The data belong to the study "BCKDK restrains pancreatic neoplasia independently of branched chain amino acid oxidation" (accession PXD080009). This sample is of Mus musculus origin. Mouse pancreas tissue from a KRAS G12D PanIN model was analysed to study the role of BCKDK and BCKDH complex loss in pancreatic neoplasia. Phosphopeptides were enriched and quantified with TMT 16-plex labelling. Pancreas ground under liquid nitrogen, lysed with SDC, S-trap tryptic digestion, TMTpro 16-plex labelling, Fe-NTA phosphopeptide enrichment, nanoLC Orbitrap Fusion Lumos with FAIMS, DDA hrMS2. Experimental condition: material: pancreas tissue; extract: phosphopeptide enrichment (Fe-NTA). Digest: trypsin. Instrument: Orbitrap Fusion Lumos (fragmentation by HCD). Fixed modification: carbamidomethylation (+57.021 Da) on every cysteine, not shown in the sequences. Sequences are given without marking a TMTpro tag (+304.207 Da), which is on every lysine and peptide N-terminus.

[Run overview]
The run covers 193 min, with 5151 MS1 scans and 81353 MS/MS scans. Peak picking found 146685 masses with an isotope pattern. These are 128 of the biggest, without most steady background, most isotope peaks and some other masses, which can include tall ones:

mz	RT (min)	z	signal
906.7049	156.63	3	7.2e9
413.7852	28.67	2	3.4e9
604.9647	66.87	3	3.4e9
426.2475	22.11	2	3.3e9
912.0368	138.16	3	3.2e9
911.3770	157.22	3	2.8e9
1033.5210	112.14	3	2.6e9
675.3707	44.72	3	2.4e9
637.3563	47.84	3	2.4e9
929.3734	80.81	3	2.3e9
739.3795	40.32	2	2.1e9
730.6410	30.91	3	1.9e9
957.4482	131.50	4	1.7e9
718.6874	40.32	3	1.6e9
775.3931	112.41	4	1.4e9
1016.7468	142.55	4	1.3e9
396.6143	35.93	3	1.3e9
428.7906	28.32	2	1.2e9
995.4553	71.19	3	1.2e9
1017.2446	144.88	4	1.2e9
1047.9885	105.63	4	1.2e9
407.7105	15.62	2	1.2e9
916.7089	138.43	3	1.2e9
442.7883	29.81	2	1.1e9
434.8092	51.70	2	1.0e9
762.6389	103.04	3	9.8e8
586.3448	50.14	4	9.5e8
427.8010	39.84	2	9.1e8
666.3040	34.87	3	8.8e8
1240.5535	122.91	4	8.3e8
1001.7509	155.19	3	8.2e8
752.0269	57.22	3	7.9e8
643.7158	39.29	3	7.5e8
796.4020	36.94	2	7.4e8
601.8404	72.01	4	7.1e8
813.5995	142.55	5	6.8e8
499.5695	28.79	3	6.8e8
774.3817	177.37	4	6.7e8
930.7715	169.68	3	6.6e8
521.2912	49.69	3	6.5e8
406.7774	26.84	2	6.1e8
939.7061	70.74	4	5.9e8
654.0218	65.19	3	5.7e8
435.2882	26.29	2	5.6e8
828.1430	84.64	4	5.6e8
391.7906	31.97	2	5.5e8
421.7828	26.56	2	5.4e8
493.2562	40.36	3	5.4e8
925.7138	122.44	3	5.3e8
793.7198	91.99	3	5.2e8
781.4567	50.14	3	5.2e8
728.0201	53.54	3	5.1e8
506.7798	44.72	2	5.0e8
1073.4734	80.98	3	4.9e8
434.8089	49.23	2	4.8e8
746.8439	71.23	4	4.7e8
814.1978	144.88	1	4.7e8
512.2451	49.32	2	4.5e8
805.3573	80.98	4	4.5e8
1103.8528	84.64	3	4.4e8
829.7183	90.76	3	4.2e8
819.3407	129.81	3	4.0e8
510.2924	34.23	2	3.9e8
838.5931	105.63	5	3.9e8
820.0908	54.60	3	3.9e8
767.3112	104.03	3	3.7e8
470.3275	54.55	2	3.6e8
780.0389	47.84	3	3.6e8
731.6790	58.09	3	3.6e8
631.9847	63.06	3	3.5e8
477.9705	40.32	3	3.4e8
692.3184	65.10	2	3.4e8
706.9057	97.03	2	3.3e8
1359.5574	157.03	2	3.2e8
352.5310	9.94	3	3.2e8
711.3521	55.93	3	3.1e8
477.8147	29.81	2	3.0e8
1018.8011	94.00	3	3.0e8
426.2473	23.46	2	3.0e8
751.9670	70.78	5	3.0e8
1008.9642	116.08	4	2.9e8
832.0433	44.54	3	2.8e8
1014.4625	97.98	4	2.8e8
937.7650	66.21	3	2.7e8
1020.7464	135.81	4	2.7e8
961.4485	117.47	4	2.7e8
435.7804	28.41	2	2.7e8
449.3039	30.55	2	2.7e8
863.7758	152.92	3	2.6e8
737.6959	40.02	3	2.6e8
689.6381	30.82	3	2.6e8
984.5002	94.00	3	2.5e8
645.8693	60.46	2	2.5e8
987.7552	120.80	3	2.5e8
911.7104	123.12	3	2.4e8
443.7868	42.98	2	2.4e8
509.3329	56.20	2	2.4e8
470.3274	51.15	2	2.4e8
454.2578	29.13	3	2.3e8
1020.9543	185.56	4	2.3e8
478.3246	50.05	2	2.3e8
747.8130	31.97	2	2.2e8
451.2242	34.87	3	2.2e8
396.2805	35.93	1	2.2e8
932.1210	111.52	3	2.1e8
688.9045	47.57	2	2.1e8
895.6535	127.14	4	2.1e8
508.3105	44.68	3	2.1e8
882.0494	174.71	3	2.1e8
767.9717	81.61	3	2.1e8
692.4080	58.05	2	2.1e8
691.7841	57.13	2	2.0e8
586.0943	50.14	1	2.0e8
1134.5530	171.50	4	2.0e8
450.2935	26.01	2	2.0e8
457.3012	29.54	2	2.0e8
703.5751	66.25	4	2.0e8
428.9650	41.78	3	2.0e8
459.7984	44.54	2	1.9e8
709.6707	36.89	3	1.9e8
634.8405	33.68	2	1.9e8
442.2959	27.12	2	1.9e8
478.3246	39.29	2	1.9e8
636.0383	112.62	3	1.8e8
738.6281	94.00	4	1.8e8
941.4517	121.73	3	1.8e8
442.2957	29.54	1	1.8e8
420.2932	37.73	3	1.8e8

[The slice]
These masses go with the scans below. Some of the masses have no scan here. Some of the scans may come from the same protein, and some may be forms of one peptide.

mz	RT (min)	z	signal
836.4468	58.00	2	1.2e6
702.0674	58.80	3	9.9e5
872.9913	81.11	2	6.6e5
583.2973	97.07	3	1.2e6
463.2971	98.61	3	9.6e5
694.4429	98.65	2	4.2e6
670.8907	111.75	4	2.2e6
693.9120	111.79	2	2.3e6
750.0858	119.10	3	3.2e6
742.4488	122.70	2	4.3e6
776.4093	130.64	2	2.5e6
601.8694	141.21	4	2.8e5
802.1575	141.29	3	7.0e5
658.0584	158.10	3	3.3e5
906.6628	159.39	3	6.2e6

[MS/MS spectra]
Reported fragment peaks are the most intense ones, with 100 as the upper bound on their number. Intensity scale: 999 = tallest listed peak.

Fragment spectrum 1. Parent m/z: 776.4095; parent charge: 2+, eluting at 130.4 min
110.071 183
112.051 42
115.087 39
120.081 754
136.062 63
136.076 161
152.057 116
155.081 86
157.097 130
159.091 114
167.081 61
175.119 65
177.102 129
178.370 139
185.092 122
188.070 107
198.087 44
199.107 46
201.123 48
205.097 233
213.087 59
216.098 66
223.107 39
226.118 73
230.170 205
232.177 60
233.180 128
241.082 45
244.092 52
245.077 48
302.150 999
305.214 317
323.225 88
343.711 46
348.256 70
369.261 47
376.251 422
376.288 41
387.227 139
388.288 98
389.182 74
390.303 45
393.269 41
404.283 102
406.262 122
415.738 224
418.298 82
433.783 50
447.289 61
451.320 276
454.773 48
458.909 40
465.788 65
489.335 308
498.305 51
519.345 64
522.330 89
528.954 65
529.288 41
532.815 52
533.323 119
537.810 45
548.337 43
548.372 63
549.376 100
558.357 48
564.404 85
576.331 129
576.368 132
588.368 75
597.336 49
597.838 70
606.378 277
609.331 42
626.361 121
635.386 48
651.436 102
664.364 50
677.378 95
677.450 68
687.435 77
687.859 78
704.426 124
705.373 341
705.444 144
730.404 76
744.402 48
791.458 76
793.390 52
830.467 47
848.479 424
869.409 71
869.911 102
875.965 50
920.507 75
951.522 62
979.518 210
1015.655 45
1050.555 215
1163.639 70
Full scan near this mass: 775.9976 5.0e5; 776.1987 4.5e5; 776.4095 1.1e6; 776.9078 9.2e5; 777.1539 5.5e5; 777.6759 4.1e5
Candidate sequences:
1. AISQSGMALSPW, firm, 99%
What each peak is:
302.150	y(2)+
848.479	b(6)+
376.251	b(1)+
305.214	whole tag
489.335	b(2)+
205.097	y(1)+
1050.555	b(8)+
979.518	b(7)+
576.368	b(3)+
704.426	b(4)+
159.091	Imm-W
791.458	b(5)+
389.182	y(3)+
1163.639	b(9)+
348.256	a(1)+
548.372	a(3)+
951.522	a(7)+
558.357	b(3)-H2O+
830.467	b(6)-H2O+

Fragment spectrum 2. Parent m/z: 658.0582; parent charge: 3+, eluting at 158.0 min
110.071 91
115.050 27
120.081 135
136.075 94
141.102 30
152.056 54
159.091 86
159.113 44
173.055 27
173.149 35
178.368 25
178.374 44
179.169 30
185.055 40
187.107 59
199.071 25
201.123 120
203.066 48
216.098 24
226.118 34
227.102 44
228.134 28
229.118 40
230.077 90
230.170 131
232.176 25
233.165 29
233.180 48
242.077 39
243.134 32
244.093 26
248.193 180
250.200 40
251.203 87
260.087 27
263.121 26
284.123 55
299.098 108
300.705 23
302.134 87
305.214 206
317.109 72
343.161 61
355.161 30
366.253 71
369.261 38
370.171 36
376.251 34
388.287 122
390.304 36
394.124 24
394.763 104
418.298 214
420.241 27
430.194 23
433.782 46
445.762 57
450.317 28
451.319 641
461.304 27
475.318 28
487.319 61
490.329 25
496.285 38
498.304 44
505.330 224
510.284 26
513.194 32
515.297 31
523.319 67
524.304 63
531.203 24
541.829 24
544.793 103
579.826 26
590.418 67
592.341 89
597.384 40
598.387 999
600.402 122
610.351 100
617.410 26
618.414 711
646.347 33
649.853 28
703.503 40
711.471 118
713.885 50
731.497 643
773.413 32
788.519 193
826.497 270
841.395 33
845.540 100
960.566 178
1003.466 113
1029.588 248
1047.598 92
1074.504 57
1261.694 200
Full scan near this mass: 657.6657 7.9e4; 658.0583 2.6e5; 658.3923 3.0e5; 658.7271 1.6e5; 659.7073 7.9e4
Candidate sequences:
1. LSLLGGDSVDIFK, firm, 99%
What each peak is:
598.387	y(2)+
618.414	b(3)+
731.497	b(4)+
451.319	y(1)+
826.497	y(4)+
1029.588	b(8)-H2O+
505.330	b(2)+
418.298	b(1)+
305.214	whole tag
1261.694	b(10)+
788.519	b(5)+
960.566	b(7)+
120.081	Imm-F
600.402	b(3)-H2O+
201.123	int SL
711.471	y(3)+
845.540	b(6)+
1047.598	b(8)+
230.077	int GGD
302.134	int DSV
317.109	int GGDS
590.418	a(3)+
343.161	int LGGD
487.319	b(2)-H2O+
187.107	int SV
284.123	int DSV-H2O
203.066	int DS
159.113	int SV-CO
703.503	a(4)+
229.118	int DI
185.055	int DS-H2O
242.077	int GDS-H2O
390.304	a(1)+
228.134	int LGG
115.050	int GG
173.055	int GD
260.087	int GDS

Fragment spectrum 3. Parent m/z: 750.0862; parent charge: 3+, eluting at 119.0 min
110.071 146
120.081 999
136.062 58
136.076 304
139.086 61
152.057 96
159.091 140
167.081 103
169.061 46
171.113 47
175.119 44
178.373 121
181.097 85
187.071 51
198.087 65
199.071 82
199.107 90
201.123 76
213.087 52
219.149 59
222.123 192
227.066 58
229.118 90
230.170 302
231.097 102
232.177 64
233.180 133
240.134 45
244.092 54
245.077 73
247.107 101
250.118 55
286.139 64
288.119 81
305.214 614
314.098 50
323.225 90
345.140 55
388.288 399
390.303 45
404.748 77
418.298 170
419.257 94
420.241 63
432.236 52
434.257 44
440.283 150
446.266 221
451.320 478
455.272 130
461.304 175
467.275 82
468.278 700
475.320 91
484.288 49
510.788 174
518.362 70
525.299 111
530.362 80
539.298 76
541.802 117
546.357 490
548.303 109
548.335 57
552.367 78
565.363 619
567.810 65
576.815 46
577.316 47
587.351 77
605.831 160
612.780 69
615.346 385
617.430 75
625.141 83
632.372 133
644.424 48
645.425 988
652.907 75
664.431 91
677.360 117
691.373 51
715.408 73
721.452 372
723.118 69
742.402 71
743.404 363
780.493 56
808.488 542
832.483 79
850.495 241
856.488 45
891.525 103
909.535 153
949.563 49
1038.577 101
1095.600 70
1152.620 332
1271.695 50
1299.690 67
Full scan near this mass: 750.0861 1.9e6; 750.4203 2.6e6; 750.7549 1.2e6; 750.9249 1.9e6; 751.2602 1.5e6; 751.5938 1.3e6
Candidate sequences:
1. LGAVYTEGGFVEGVNK, firm, 99%
What each peak is:
120.081	Imm-F
645.425	b(4)+
565.363	y(2)+
305.214	whole tag
808.488	b(5)+
546.357	b(3)+
451.320	y(1)+
721.452	y(4)+
1152.620	b(9)+
136.076	Imm-Y
850.495	y(5)+
418.298	b(1)+
909.535	b(6)+
891.525	b(6)-H2O+
231.097	int TE
1038.577	b(7)+
664.431	y(3)+
475.320	b(2)+
229.118	int VE
288.119	int TEG
832.483	y(5)-H2O+
201.123	int VE-CO
617.430	a(4)+
1095.600	b(8)+
518.362	a(3)+
1299.690	b(10)+
286.139	int VEG
548.335	y(2)-NH3+
780.493	a(5)+
345.140	int TEGG
244.092	int EGG
213.087	int TE-H2O
187.071	int EG
1271.695	a(10)+
949.563	y(6)+
171.113	int AV
169.061	int EG-H2O
390.303	a(1)+

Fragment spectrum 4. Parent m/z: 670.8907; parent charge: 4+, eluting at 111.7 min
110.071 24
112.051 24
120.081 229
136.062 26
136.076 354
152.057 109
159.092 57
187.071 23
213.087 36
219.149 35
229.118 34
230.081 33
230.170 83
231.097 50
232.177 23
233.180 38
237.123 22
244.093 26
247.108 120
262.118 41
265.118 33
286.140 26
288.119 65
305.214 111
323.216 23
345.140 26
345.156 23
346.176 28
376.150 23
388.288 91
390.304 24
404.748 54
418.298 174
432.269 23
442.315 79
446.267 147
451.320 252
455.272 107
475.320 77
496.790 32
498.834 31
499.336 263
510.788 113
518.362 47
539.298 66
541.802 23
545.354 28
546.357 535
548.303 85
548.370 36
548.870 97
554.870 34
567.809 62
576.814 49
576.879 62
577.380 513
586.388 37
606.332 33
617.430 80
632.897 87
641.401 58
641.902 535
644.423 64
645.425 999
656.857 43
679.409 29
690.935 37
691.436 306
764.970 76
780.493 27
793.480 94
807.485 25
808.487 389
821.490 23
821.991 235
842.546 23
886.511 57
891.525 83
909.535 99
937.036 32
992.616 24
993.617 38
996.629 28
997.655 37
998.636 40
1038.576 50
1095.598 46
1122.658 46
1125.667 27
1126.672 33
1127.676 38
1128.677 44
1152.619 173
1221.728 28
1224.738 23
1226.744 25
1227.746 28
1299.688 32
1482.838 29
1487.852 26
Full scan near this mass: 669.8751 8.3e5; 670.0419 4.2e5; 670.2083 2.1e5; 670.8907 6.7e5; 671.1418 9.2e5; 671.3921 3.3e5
Against scan 3, this peptide measures about 432.30 Da heavier. Shared peaks include scan 3's b(4)+, b(5)+, b(6)+, b(7)+, b(8)+, b(9)+, b(10)+ and y(1)+. Moved by the same mass: scan 3's y(2)+ to 997.655 (y(3)+ here).
Candidate sequences:
1. LGAVYTEGGFVEGVNKK, firm, 99%
What each peak is:
645.425	b(4)+
641.902	y(6)++
546.357	b(3)+
577.380	y(5)++
808.487	b(5)+
136.076	Imm-Y
691.436	y(7)++
499.336	y(3)++
451.320	y(1)+
821.991	y(10)++
120.081	Imm-F
418.298	b(1)+
1152.619	b(9)+
247.108	int YT-H2O
305.214	whole tag
909.535	b(6)+
548.870	y(4)++
793.480	y(9)++
632.897	y(6)-H2O++
891.525	b(6)-H2O+
617.430	a(4)+
442.315	y(2)++
475.320	b(2)+
764.970	y(8)++
288.119	int TEG
886.511	y(11)++
1038.576	b(7)+
231.097	int TE
518.362	a(3)+
1095.598	b(8)+
262.118	int GGF
997.655	y(3)+
213.087	int TE-H2O
229.118	int VE
265.118	int YT
937.036	y(12)++
1299.688	b(10)+
780.493	a(5)+
345.140	int TEGG
286.140	int VEG
244.093	int EGG
390.304	a(1)+
187.071	int EG
237.123	int YT-CO

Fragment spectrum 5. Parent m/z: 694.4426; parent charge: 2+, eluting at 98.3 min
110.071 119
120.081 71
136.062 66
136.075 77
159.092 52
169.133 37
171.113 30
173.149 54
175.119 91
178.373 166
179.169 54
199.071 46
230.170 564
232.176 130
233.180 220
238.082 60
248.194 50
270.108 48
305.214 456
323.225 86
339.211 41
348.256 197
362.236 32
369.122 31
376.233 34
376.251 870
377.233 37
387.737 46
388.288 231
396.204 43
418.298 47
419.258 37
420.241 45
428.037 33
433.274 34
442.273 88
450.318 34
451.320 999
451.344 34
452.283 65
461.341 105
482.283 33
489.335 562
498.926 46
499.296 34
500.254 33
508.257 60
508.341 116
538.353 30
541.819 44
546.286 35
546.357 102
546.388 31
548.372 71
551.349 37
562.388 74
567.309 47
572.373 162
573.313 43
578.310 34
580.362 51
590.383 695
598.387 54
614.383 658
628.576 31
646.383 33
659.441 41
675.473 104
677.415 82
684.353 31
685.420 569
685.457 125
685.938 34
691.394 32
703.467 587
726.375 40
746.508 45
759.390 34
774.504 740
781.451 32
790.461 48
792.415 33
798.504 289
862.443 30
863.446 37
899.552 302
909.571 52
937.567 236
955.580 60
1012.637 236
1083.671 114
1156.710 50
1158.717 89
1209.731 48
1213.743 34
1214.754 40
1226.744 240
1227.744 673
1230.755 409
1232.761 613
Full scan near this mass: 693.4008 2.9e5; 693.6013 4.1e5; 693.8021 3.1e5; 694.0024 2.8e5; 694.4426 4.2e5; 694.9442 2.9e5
Candidate sequences:
1. ALTLAYK, firm, 99%
What each peak is:
451.320	y(1)+
376.251	b(1)+
774.504	b(5)+
590.383	b(3)+
614.383	y(2)+
703.467	b(4)+
685.420	y(3)+
489.335	b(2)+
305.214	whole tag
899.552	y(5)+
798.504	y(4)+
937.567	b(6)+
1012.637	y(6)+
348.256	a(1)+
572.373	b(3)-H2O+
685.457	b(4)-H2O+
461.341	a(2)+
675.473	a(4)+
136.075	Imm-Y
562.388	a(3)+
909.571	a(6)+
746.508	a(5)+

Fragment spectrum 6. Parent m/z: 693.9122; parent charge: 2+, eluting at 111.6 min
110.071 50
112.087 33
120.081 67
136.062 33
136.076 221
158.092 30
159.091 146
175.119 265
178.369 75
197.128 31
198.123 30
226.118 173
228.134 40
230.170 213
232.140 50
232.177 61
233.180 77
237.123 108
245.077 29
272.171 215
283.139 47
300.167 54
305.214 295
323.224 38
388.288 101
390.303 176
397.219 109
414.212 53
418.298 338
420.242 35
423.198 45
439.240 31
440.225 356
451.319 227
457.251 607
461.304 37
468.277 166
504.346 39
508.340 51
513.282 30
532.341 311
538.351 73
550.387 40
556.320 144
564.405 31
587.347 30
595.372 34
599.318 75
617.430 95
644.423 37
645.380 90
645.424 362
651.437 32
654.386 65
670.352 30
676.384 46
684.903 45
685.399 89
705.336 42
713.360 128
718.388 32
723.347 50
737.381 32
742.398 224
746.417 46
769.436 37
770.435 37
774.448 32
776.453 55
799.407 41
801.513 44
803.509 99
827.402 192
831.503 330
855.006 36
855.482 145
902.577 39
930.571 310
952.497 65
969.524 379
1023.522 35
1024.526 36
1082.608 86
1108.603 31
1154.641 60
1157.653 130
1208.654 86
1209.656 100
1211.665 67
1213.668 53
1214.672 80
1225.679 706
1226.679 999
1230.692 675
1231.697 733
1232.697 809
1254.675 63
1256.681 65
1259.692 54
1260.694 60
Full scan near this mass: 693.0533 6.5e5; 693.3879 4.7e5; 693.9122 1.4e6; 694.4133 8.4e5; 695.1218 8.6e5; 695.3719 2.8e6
Candidate sequences:
1. LNIWVPQGR, firm, 99%
What each peak is:
457.251	y(4)+
969.524	y(8)+
645.424	b(3)+
440.225	y(4)-NH3+
418.298	b(1)+
831.503	b(4)+
532.341	b(2)+
930.571	b(5)+
305.214	whole tag
175.119	y(1)+
742.398	y(6)+
390.303	a(1)+
159.091	Imm-W
855.482	y(7)+
556.320	y(5)+
803.509	a(4)+
617.430	a(3)+
685.399	precursor-NH3++
952.497	y(8)-NH3+
414.212	int NIW
232.140	y(2)+
283.139	int PQG
684.903	precursor-H2O++
902.577	a(5)+
504.346	a(2)+
112.087	Imm-R-NH3
439.240	y(4)-H2O+
513.282	int NIWV
158.092	y(1)-NH3+

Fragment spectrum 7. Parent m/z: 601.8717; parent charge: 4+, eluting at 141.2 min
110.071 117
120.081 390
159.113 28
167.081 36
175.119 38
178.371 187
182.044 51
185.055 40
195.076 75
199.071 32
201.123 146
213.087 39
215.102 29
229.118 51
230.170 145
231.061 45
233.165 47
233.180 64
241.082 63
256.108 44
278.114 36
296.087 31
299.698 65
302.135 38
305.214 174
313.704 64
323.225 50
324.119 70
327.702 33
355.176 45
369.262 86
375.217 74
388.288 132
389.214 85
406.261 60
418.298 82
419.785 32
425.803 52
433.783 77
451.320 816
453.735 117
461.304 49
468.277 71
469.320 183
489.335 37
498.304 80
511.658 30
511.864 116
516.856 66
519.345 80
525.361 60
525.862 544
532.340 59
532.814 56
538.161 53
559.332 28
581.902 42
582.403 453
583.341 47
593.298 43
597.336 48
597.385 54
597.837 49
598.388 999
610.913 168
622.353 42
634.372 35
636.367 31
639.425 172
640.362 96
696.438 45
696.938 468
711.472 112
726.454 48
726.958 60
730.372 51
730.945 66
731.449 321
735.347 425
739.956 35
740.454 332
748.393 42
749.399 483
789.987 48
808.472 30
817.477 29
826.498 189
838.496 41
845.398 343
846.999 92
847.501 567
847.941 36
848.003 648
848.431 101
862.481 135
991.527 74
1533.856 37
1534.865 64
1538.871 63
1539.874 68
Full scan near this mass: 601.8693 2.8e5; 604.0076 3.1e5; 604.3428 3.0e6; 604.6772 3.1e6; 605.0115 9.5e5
Compared with scan 2, the neutral mass is about 432.30 Da heavier. Recurring here: that scan's y(1)+, y(2)+, y(3)+ and y(4)+.
Candidate sequences:
1. KLSLLGGDSVDIFK, firm, 99%
What each peak is:
598.388	y(2)+
451.320	y(1)+
848.003	b(11)++ isotope
847.501	b(11)++
525.862	b(4)++
696.938	b(8)++
582.403	b(5)++
120.081	Imm-F
740.454	b(9)++
731.449	b(9)-H2O++
826.498	y(4)+
469.320	b(3)++
305.214	whole tag
639.425	b(7)++
610.913	b(6)++
201.123	int LS
711.472	y(3)+
369.262	b(1)++
516.856	b(4)-H2O++
299.698	y(2)++
425.803	b(2)++
229.118	int DI
789.987	b(10)++
838.496	b(11)-H2O++
302.135	int DSV
215.102	int VD

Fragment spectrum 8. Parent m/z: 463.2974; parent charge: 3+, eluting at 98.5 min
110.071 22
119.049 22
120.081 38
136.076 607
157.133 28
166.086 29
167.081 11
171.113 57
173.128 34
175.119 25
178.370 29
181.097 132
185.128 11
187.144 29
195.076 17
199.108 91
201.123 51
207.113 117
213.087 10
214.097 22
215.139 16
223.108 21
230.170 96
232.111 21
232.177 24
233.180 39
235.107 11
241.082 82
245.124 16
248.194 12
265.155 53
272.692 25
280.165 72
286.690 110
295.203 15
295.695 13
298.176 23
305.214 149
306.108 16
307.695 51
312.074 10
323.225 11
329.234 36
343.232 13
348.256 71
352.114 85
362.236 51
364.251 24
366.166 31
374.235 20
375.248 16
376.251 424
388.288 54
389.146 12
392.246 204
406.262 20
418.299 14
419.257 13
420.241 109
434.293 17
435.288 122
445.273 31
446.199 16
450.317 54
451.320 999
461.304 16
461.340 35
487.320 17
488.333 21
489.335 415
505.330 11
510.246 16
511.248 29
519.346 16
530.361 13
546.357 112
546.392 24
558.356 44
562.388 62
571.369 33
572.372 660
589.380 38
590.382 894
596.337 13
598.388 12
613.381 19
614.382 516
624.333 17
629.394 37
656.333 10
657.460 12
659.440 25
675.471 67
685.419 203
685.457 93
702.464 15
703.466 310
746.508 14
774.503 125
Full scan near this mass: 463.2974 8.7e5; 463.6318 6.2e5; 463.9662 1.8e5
Same neutral mass as scan 5, at another charge and at about the same time. Shared peaks include scan 5's b(1)+, b(2)+, b(3)+, b(4)+, b(5)+, y(1)+, y(2)+ and y(3)+.
Candidate sequences:
1. ALTLAYK, good, 95%
What each peak is:
451.320	y(1)+
590.382	b(3)+
572.372	b(3)-H2O+
136.076	Imm-Y
614.382	y(2)+
376.251	b(1)+
489.335	b(2)+
703.466	b(4)+
685.419	y(3)+
305.214	whole tag
774.503	b(5)+
207.113	int AY-CO
685.457	b(4)-H2O+
348.256	a(1)+
675.471	a(4)+
562.388	a(3)+
307.695	y(2)++
461.340	a(2)+
187.144	int LT-CO
157.133	int LA-CO
434.293	y(1)-NH3+
215.139	int LT
746.508	a(5)+
235.107	int AY
185.128	int LA

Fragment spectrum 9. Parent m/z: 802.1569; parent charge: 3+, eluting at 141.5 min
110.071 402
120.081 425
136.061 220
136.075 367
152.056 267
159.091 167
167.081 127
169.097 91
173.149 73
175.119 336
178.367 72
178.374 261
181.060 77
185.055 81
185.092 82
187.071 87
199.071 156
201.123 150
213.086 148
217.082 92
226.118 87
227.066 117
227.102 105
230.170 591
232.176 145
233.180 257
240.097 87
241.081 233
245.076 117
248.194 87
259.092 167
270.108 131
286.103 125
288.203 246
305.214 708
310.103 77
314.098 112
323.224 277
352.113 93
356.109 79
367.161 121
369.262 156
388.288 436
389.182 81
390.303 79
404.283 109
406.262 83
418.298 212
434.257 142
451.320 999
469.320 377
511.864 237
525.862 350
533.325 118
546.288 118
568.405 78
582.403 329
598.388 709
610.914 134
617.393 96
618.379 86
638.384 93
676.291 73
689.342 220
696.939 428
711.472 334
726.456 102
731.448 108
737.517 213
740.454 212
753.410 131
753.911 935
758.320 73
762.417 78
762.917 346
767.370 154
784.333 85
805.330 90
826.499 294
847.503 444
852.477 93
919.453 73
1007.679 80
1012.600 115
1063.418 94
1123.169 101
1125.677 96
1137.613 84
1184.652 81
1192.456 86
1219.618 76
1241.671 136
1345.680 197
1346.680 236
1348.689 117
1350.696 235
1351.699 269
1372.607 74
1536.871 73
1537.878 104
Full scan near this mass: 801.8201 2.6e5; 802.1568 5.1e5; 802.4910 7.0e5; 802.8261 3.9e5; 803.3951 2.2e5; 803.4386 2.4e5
Same neutral mass as scan 7, in a different charge state and at about the same time. Recurring here: scan 7's b(6)++, b(8)++, b(9)++, b(11)++, y(1)+, y(2)+, y(3)+ and y(4)+.
Candidate sequences:
1. KLSLLGGDSVDIFK, firm, 99%
What each peak is:
451.320	y(1)+
598.388	y(2)+
305.214	whole tag
847.503	b(11)++
696.939	b(8)++
120.081	Imm-F
469.320	b(3)++
525.862	b(4)++
711.472	y(3)+
582.403	b(5)++
826.499	y(4)+
737.517	b(1)+
740.454	b(9)++
369.262	b(1)++
1241.671	y(9)+
610.914	b(6)++
1012.600	y(6)+
731.448	b(9)-H2O++
1537.878	y(12)-H2O+ isotope
1184.652	y(8)+
1536.871	y(12)-H2O+

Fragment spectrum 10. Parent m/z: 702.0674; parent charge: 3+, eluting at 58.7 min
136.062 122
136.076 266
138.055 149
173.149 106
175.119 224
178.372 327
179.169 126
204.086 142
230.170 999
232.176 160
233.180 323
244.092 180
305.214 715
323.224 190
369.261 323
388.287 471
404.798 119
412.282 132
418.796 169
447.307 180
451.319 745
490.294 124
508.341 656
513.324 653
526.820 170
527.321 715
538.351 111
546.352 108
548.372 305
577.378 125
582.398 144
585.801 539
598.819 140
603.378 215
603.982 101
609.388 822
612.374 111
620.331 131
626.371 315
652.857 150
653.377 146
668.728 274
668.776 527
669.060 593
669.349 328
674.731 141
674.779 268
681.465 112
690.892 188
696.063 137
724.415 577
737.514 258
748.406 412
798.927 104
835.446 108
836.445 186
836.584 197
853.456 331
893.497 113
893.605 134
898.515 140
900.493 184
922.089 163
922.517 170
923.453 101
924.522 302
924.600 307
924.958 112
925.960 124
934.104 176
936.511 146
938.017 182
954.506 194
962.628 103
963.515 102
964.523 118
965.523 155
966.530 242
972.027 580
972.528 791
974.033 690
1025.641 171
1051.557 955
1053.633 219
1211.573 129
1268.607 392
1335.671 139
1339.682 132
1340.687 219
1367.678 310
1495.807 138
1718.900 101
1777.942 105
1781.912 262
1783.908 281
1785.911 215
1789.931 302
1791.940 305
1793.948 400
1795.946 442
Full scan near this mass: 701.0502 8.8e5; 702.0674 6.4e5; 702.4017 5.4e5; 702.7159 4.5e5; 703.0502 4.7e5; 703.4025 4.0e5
Candidate sequences:
1. KVGCPTEDTGK, firm, 99%
What each peak is:
1051.557	y(7)+
609.388	y(3)+
451.319	y(1)+
305.214	whole tag
527.321	b(4)++
508.341	y(2)+
724.415	y(4)+
748.406	b(8)++
1268.607	y(9)+
853.456	y(5)+
369.261	b(1)++
626.371	b(6)++
1367.678	y(10)+
737.514	b(1)+
1053.633	b(4)+
836.584	b(2)+
954.506	y(6)+
690.892	b(7)++
447.307	b(3)++
1025.641	a(4)+
418.796	b(2)++
1495.807	b(8)+
696.063	precursor-H2O+++
893.605	b(3)+
835.446	y(5)-H2O+
798.927	b(9)++

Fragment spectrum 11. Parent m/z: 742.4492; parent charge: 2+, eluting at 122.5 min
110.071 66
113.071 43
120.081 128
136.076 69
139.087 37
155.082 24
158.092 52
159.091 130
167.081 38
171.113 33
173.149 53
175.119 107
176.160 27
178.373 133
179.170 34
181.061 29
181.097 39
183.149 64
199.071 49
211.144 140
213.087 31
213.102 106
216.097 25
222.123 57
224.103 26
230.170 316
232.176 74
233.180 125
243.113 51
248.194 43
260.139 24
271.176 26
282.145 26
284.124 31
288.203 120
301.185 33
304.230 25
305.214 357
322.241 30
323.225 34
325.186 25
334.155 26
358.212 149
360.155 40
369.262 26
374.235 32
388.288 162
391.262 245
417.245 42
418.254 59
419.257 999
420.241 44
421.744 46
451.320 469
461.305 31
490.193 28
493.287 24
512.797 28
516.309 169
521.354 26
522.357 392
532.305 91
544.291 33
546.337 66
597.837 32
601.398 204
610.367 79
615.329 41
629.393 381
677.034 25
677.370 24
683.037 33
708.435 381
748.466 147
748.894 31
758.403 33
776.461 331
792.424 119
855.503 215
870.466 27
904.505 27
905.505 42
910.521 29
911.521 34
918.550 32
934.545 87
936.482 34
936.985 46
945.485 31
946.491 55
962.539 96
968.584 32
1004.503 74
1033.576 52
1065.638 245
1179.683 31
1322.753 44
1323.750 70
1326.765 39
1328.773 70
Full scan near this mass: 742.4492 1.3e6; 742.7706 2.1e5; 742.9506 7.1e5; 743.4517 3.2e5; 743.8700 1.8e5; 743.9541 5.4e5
Candidate sequences:
1. NPLFWAK, firm, 99%
What each peak is:
419.257	b(1)+
451.320	y(1)+
522.357	y(2)+
708.435	y(3)+
629.393	b(3)+
305.214	whole tag
776.461	b(4)+
391.262	a(1)+
1065.638	y(6)+
855.503	y(4)+
601.398	a(3)+
516.309	b(2)+
358.212	int PLF
748.466	a(4)+
211.144	int PL
159.091	Imm-W
120.081	Imm-F
962.539	b(5)+
934.545	a(5)+
183.149	int PL-CO
1033.576	b(6)+
615.329	int PLFWA
544.291	int PLFW
968.584	y(5)+
334.155	int FW

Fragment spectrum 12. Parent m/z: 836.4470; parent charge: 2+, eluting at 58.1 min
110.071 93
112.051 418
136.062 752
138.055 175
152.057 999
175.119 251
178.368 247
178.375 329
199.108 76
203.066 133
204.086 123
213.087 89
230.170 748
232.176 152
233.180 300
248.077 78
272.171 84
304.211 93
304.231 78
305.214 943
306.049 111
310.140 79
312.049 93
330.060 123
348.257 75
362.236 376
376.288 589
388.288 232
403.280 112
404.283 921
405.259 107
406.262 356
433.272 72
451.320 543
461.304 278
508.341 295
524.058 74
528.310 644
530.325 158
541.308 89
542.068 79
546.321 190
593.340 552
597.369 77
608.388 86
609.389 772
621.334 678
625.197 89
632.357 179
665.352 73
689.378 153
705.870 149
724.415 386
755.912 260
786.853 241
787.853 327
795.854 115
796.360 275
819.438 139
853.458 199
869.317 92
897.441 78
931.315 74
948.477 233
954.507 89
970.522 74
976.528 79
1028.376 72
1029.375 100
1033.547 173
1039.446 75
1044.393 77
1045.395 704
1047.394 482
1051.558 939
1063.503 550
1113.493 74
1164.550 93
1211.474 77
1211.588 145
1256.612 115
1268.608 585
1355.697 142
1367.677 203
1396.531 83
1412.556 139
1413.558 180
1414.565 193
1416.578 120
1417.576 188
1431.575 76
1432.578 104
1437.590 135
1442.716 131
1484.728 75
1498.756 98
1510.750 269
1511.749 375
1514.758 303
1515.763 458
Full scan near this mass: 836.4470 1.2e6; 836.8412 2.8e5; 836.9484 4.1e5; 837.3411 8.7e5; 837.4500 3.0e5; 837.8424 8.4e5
Relative to scan 10, this peptide measures about 432.30 Da lighter. Recurring here: that scan's y(1)+, y(2)+, y(3)+, y(4)+, y(5)+, y(6)+, y(7)+ and y(9)+. Shifted by that mass: that scan's b(2)+ to 404.283 (b(1)+ here), b(3)+ to 461.304 (b(2)+ here), b(4)+ to 621.334 (b(3)+ here), b(8)+ to 1063.503 (b(7)+ here).
Candidate sequences:
1. VGCPTEDTGK, firm, 99%
What each peak is:
305.214	whole tag
1051.558	y(7)+
404.283	b(1)+
609.389	y(3)+
621.334	b(3)+
376.288	a(1)+
1268.608	y(9)+
593.340	a(3)+
1063.503	b(7)+
451.320	y(1)+
724.415	y(4)+
508.341	y(2)+
461.304	b(2)+
948.477	b(6)+
853.458	y(5)+
1033.547	y(7)-H2O+
1211.588	y(8)+
819.438	b(5)+
1164.550	b(8)+
954.507	y(6)+

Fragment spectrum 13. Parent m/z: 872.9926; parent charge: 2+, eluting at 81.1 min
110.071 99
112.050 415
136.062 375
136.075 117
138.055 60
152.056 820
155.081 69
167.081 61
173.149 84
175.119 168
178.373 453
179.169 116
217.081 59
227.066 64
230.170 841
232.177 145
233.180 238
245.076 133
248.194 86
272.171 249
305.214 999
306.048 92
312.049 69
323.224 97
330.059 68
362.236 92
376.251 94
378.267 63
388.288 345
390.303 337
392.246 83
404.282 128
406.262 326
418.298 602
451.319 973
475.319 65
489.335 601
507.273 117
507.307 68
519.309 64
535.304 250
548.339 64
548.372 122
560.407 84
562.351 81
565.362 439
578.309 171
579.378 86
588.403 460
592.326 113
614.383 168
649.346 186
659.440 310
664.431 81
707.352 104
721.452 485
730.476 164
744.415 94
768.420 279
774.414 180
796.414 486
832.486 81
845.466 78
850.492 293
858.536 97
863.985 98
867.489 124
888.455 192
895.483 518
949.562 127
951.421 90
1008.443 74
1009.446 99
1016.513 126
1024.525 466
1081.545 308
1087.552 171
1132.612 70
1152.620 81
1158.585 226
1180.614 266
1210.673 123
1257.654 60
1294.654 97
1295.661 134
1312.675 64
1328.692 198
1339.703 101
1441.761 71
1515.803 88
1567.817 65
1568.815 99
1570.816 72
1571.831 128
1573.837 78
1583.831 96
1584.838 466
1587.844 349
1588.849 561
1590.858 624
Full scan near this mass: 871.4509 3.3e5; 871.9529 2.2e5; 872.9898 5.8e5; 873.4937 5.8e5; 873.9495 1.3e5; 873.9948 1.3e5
Against scan 3, this peptide measures about 503.27 Da lighter. Recurring here: scan 3's y(1)+, y(2)+, y(3)+, y(4)+, y(5)+ and y(6)+. Moved by the same mass: scan 3's b(6)+ to 406.262 (b(1)+ here), b(7)+ to 535.304 (b(2)+ here), b(8)+ to 592.326 (b(3)+ here), b(9)+ to 649.346 (b(4)+ here), b(10)+ to 796.414 (b(5)+ here).
Candidate sequences:
1. TEGGFVEGVNK, firm, 99%
What each peak is:
305.214	whole tag
451.319	y(1)+
895.483	b(6)+
796.414	b(5)+
721.452	y(4)+
1024.525	b(7)+
565.362	y(2)+
406.262	b(1)+
1081.545	b(8)+
850.492	y(5)+
768.420	a(5)+
1180.614	b(9)+
535.304	b(2)+
649.346	b(4)+
1295.661	b(10)+ isotope
949.562	y(6)+
867.489	a(6)+
1210.673	y(9)+
592.326	b(3)+
1339.703	y(10)+
863.985	precursor-H2O++
1294.654	b(10)+
1152.620	a(9)+
832.486	y(5)-H2O+
664.431	y(3)+
507.307	a(2)+
548.339	y(2)-NH3+
378.267	a(1)+

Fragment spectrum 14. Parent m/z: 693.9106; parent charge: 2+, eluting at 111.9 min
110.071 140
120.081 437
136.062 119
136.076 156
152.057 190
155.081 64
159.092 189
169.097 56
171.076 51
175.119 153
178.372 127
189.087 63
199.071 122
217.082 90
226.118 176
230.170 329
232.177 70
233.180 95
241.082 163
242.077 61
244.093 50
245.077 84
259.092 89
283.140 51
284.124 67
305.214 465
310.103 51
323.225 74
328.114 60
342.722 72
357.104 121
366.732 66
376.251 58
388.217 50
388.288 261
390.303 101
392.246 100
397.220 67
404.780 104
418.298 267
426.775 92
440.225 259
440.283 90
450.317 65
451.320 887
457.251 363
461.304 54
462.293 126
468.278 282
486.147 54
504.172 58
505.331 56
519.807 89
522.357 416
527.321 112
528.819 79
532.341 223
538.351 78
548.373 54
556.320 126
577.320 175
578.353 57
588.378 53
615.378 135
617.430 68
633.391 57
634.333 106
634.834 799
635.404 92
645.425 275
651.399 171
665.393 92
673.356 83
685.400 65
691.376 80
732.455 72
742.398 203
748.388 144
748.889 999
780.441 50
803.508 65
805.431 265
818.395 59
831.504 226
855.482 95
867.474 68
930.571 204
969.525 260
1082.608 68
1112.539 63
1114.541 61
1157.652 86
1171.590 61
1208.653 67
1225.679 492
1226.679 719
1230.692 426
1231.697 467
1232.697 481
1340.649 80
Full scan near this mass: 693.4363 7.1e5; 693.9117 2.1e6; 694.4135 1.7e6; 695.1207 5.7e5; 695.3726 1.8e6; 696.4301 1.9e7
Same precursor as scan 6 and at about the same time. The peaks in common include that scan's b(4)+, b(5)+, y(1)+, y(4)+, y(5)+, y(6)+, y(7)+ and y(8)+.
Candidate sequences:
1. LNIWVPQGR, firm, 99%
What each peak is:
305.214	whole tag
457.251	y(4)+
645.425	b(3)+
418.298	b(1)+
969.525	y(8)+
440.225	y(4)-NH3+
831.504	b(4)+
532.341	b(2)+
930.571	b(5)+
742.398	y(6)+
159.092	Imm-W
175.119	y(1)+
556.320	y(5)+
390.303	a(1)+
855.482	y(7)+
617.430	a(3)+
685.400	precursor-NH3++
803.508	a(4)+

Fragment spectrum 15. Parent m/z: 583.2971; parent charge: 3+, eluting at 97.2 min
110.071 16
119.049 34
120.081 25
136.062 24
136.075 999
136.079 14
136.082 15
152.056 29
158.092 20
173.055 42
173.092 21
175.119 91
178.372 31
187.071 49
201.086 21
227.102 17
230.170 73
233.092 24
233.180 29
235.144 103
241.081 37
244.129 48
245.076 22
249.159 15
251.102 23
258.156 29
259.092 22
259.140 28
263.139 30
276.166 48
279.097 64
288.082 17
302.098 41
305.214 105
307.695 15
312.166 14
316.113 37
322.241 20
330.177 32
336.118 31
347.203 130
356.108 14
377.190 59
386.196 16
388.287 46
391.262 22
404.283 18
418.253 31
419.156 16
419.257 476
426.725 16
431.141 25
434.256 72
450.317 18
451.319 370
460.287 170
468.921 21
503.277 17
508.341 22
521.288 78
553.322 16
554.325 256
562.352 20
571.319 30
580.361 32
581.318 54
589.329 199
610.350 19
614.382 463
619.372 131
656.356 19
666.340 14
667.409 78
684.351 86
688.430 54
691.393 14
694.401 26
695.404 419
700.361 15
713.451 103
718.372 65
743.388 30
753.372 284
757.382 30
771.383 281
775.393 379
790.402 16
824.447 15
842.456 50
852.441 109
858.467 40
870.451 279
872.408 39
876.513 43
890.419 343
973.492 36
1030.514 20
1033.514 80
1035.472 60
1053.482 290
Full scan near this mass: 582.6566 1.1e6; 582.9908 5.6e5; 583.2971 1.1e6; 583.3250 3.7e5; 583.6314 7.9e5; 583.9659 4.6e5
Candidate sequences:
1. NYLYDGEEIATR, firm, 99%
What each peak is:
136.075	Imm-Y
419.257	b(1)+
695.404	b(3)+
775.393	y(7)+
890.419	y(8)+
1053.482	y(9)+
554.325	a(2)+
589.329	y(5)+
460.287	y(4)+
347.203	y(3)+
305.214	whole tag
175.119	y(1)+
667.409	a(3)+
718.372	y(6)+
279.097	int YD
1035.472	y(9)-H2O+
187.071	int GE
276.166	y(2)+
173.055	int DG
302.098	int DGE
858.467	b(4)+
872.408	y(8)-H2O+
316.113	int GEE
241.081	int EE-H2O
973.492	b(5)+
330.177	y(3)-NH3+
336.118	int YDG
571.319	y(5)-H2O+
757.382	y(7)-H2O+
258.156	y(2)-H2O+
259.140	y(2)-NH3+
431.141	int DGEE
251.102	int YD-CO
391.262	a(1)+
259.092	int EE
173.092	int AT
158.092	y(1)-NH3+
1030.514	b(6)+
700.361	y(6)-H2O+

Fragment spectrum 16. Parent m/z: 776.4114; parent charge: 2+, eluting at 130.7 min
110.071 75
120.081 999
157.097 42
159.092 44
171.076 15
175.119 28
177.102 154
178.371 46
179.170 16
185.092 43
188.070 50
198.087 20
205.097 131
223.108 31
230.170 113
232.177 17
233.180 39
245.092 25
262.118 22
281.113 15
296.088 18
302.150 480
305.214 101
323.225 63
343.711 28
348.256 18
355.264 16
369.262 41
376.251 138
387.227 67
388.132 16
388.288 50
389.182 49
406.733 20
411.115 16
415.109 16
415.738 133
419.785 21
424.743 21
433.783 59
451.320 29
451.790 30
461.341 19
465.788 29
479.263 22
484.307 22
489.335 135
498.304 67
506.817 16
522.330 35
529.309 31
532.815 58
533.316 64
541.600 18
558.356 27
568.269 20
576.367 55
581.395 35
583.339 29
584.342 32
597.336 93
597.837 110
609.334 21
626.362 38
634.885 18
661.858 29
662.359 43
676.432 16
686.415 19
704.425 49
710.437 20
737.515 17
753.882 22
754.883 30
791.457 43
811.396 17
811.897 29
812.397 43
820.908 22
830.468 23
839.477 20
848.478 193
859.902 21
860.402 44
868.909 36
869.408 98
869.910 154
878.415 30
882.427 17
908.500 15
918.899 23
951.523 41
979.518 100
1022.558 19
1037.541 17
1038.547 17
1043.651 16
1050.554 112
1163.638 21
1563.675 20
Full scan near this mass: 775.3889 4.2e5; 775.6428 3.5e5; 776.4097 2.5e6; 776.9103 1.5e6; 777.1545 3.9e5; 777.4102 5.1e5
The same precursor as scan 1 and at about the same time. Shared peaks include that scan's b(5)+, b(6)+, b(7)+, b(8)+, b(9)+, y(1)+, y(2)+ and y(3)+.
Candidate sequences:
1. AISQSGMALSPW, firm, 99%
What each peak is:
302.150	y(2)+
848.478	b(6)+
376.251	b(1)+
489.335	b(2)+
205.097	y(1)+
1050.554	b(8)+
305.214	whole tag
979.518	b(7)+
576.367	b(3)+
704.425	b(4)+
389.182	y(3)+
159.092	Imm-W
791.457	b(5)+
951.523	a(7)+
558.356	b(3)-H2O+
830.468	b(6)-H2O+
1163.638	b(9)+
1022.558	a(8)+
686.415	b(4)-H2O+
461.341	a(2)+
348.256	a(1)+
676.432	a(4)+

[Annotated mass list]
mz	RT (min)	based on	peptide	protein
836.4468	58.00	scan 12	VGCPTEDTGK	Cel
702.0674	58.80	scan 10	KVGCPTEDTGK	Cel
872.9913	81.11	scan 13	TEGGFVEGVNK	Cel
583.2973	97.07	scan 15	NYLYDGEEIATR	Cel
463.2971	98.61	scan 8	ALTLAYK	Cel
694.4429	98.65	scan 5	ALTLAYK	Cel
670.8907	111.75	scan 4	LGAVYTEGGFVEGVNKK	Cel
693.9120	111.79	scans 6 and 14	LNIWVPQGR	Cel
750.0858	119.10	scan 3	LGAVYTEGGFVEGVNK	Cel
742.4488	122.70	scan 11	NPLFWAK	Cel
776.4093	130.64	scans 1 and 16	AISQSGMALSPW	Cel
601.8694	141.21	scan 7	KLSLLGGDSVDIFK	Cel
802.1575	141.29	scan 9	KLSLLGGDSVDIFK	Cel
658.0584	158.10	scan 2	LSLLGGDSVDIFK	Cel
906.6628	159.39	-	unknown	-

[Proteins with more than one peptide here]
- Scans 1, 2, 3, 4, 5, 6, 7, 8, 9, 10, 11, 12, 13, 14, 15 and 16: 12 peptides of Bile salt-activated lipase (Cel, Q64285). These scans cover residues 23-52, 103-111, 142-153, 236-247, 252-258, 263-273 and 285-291 of its 599 residues.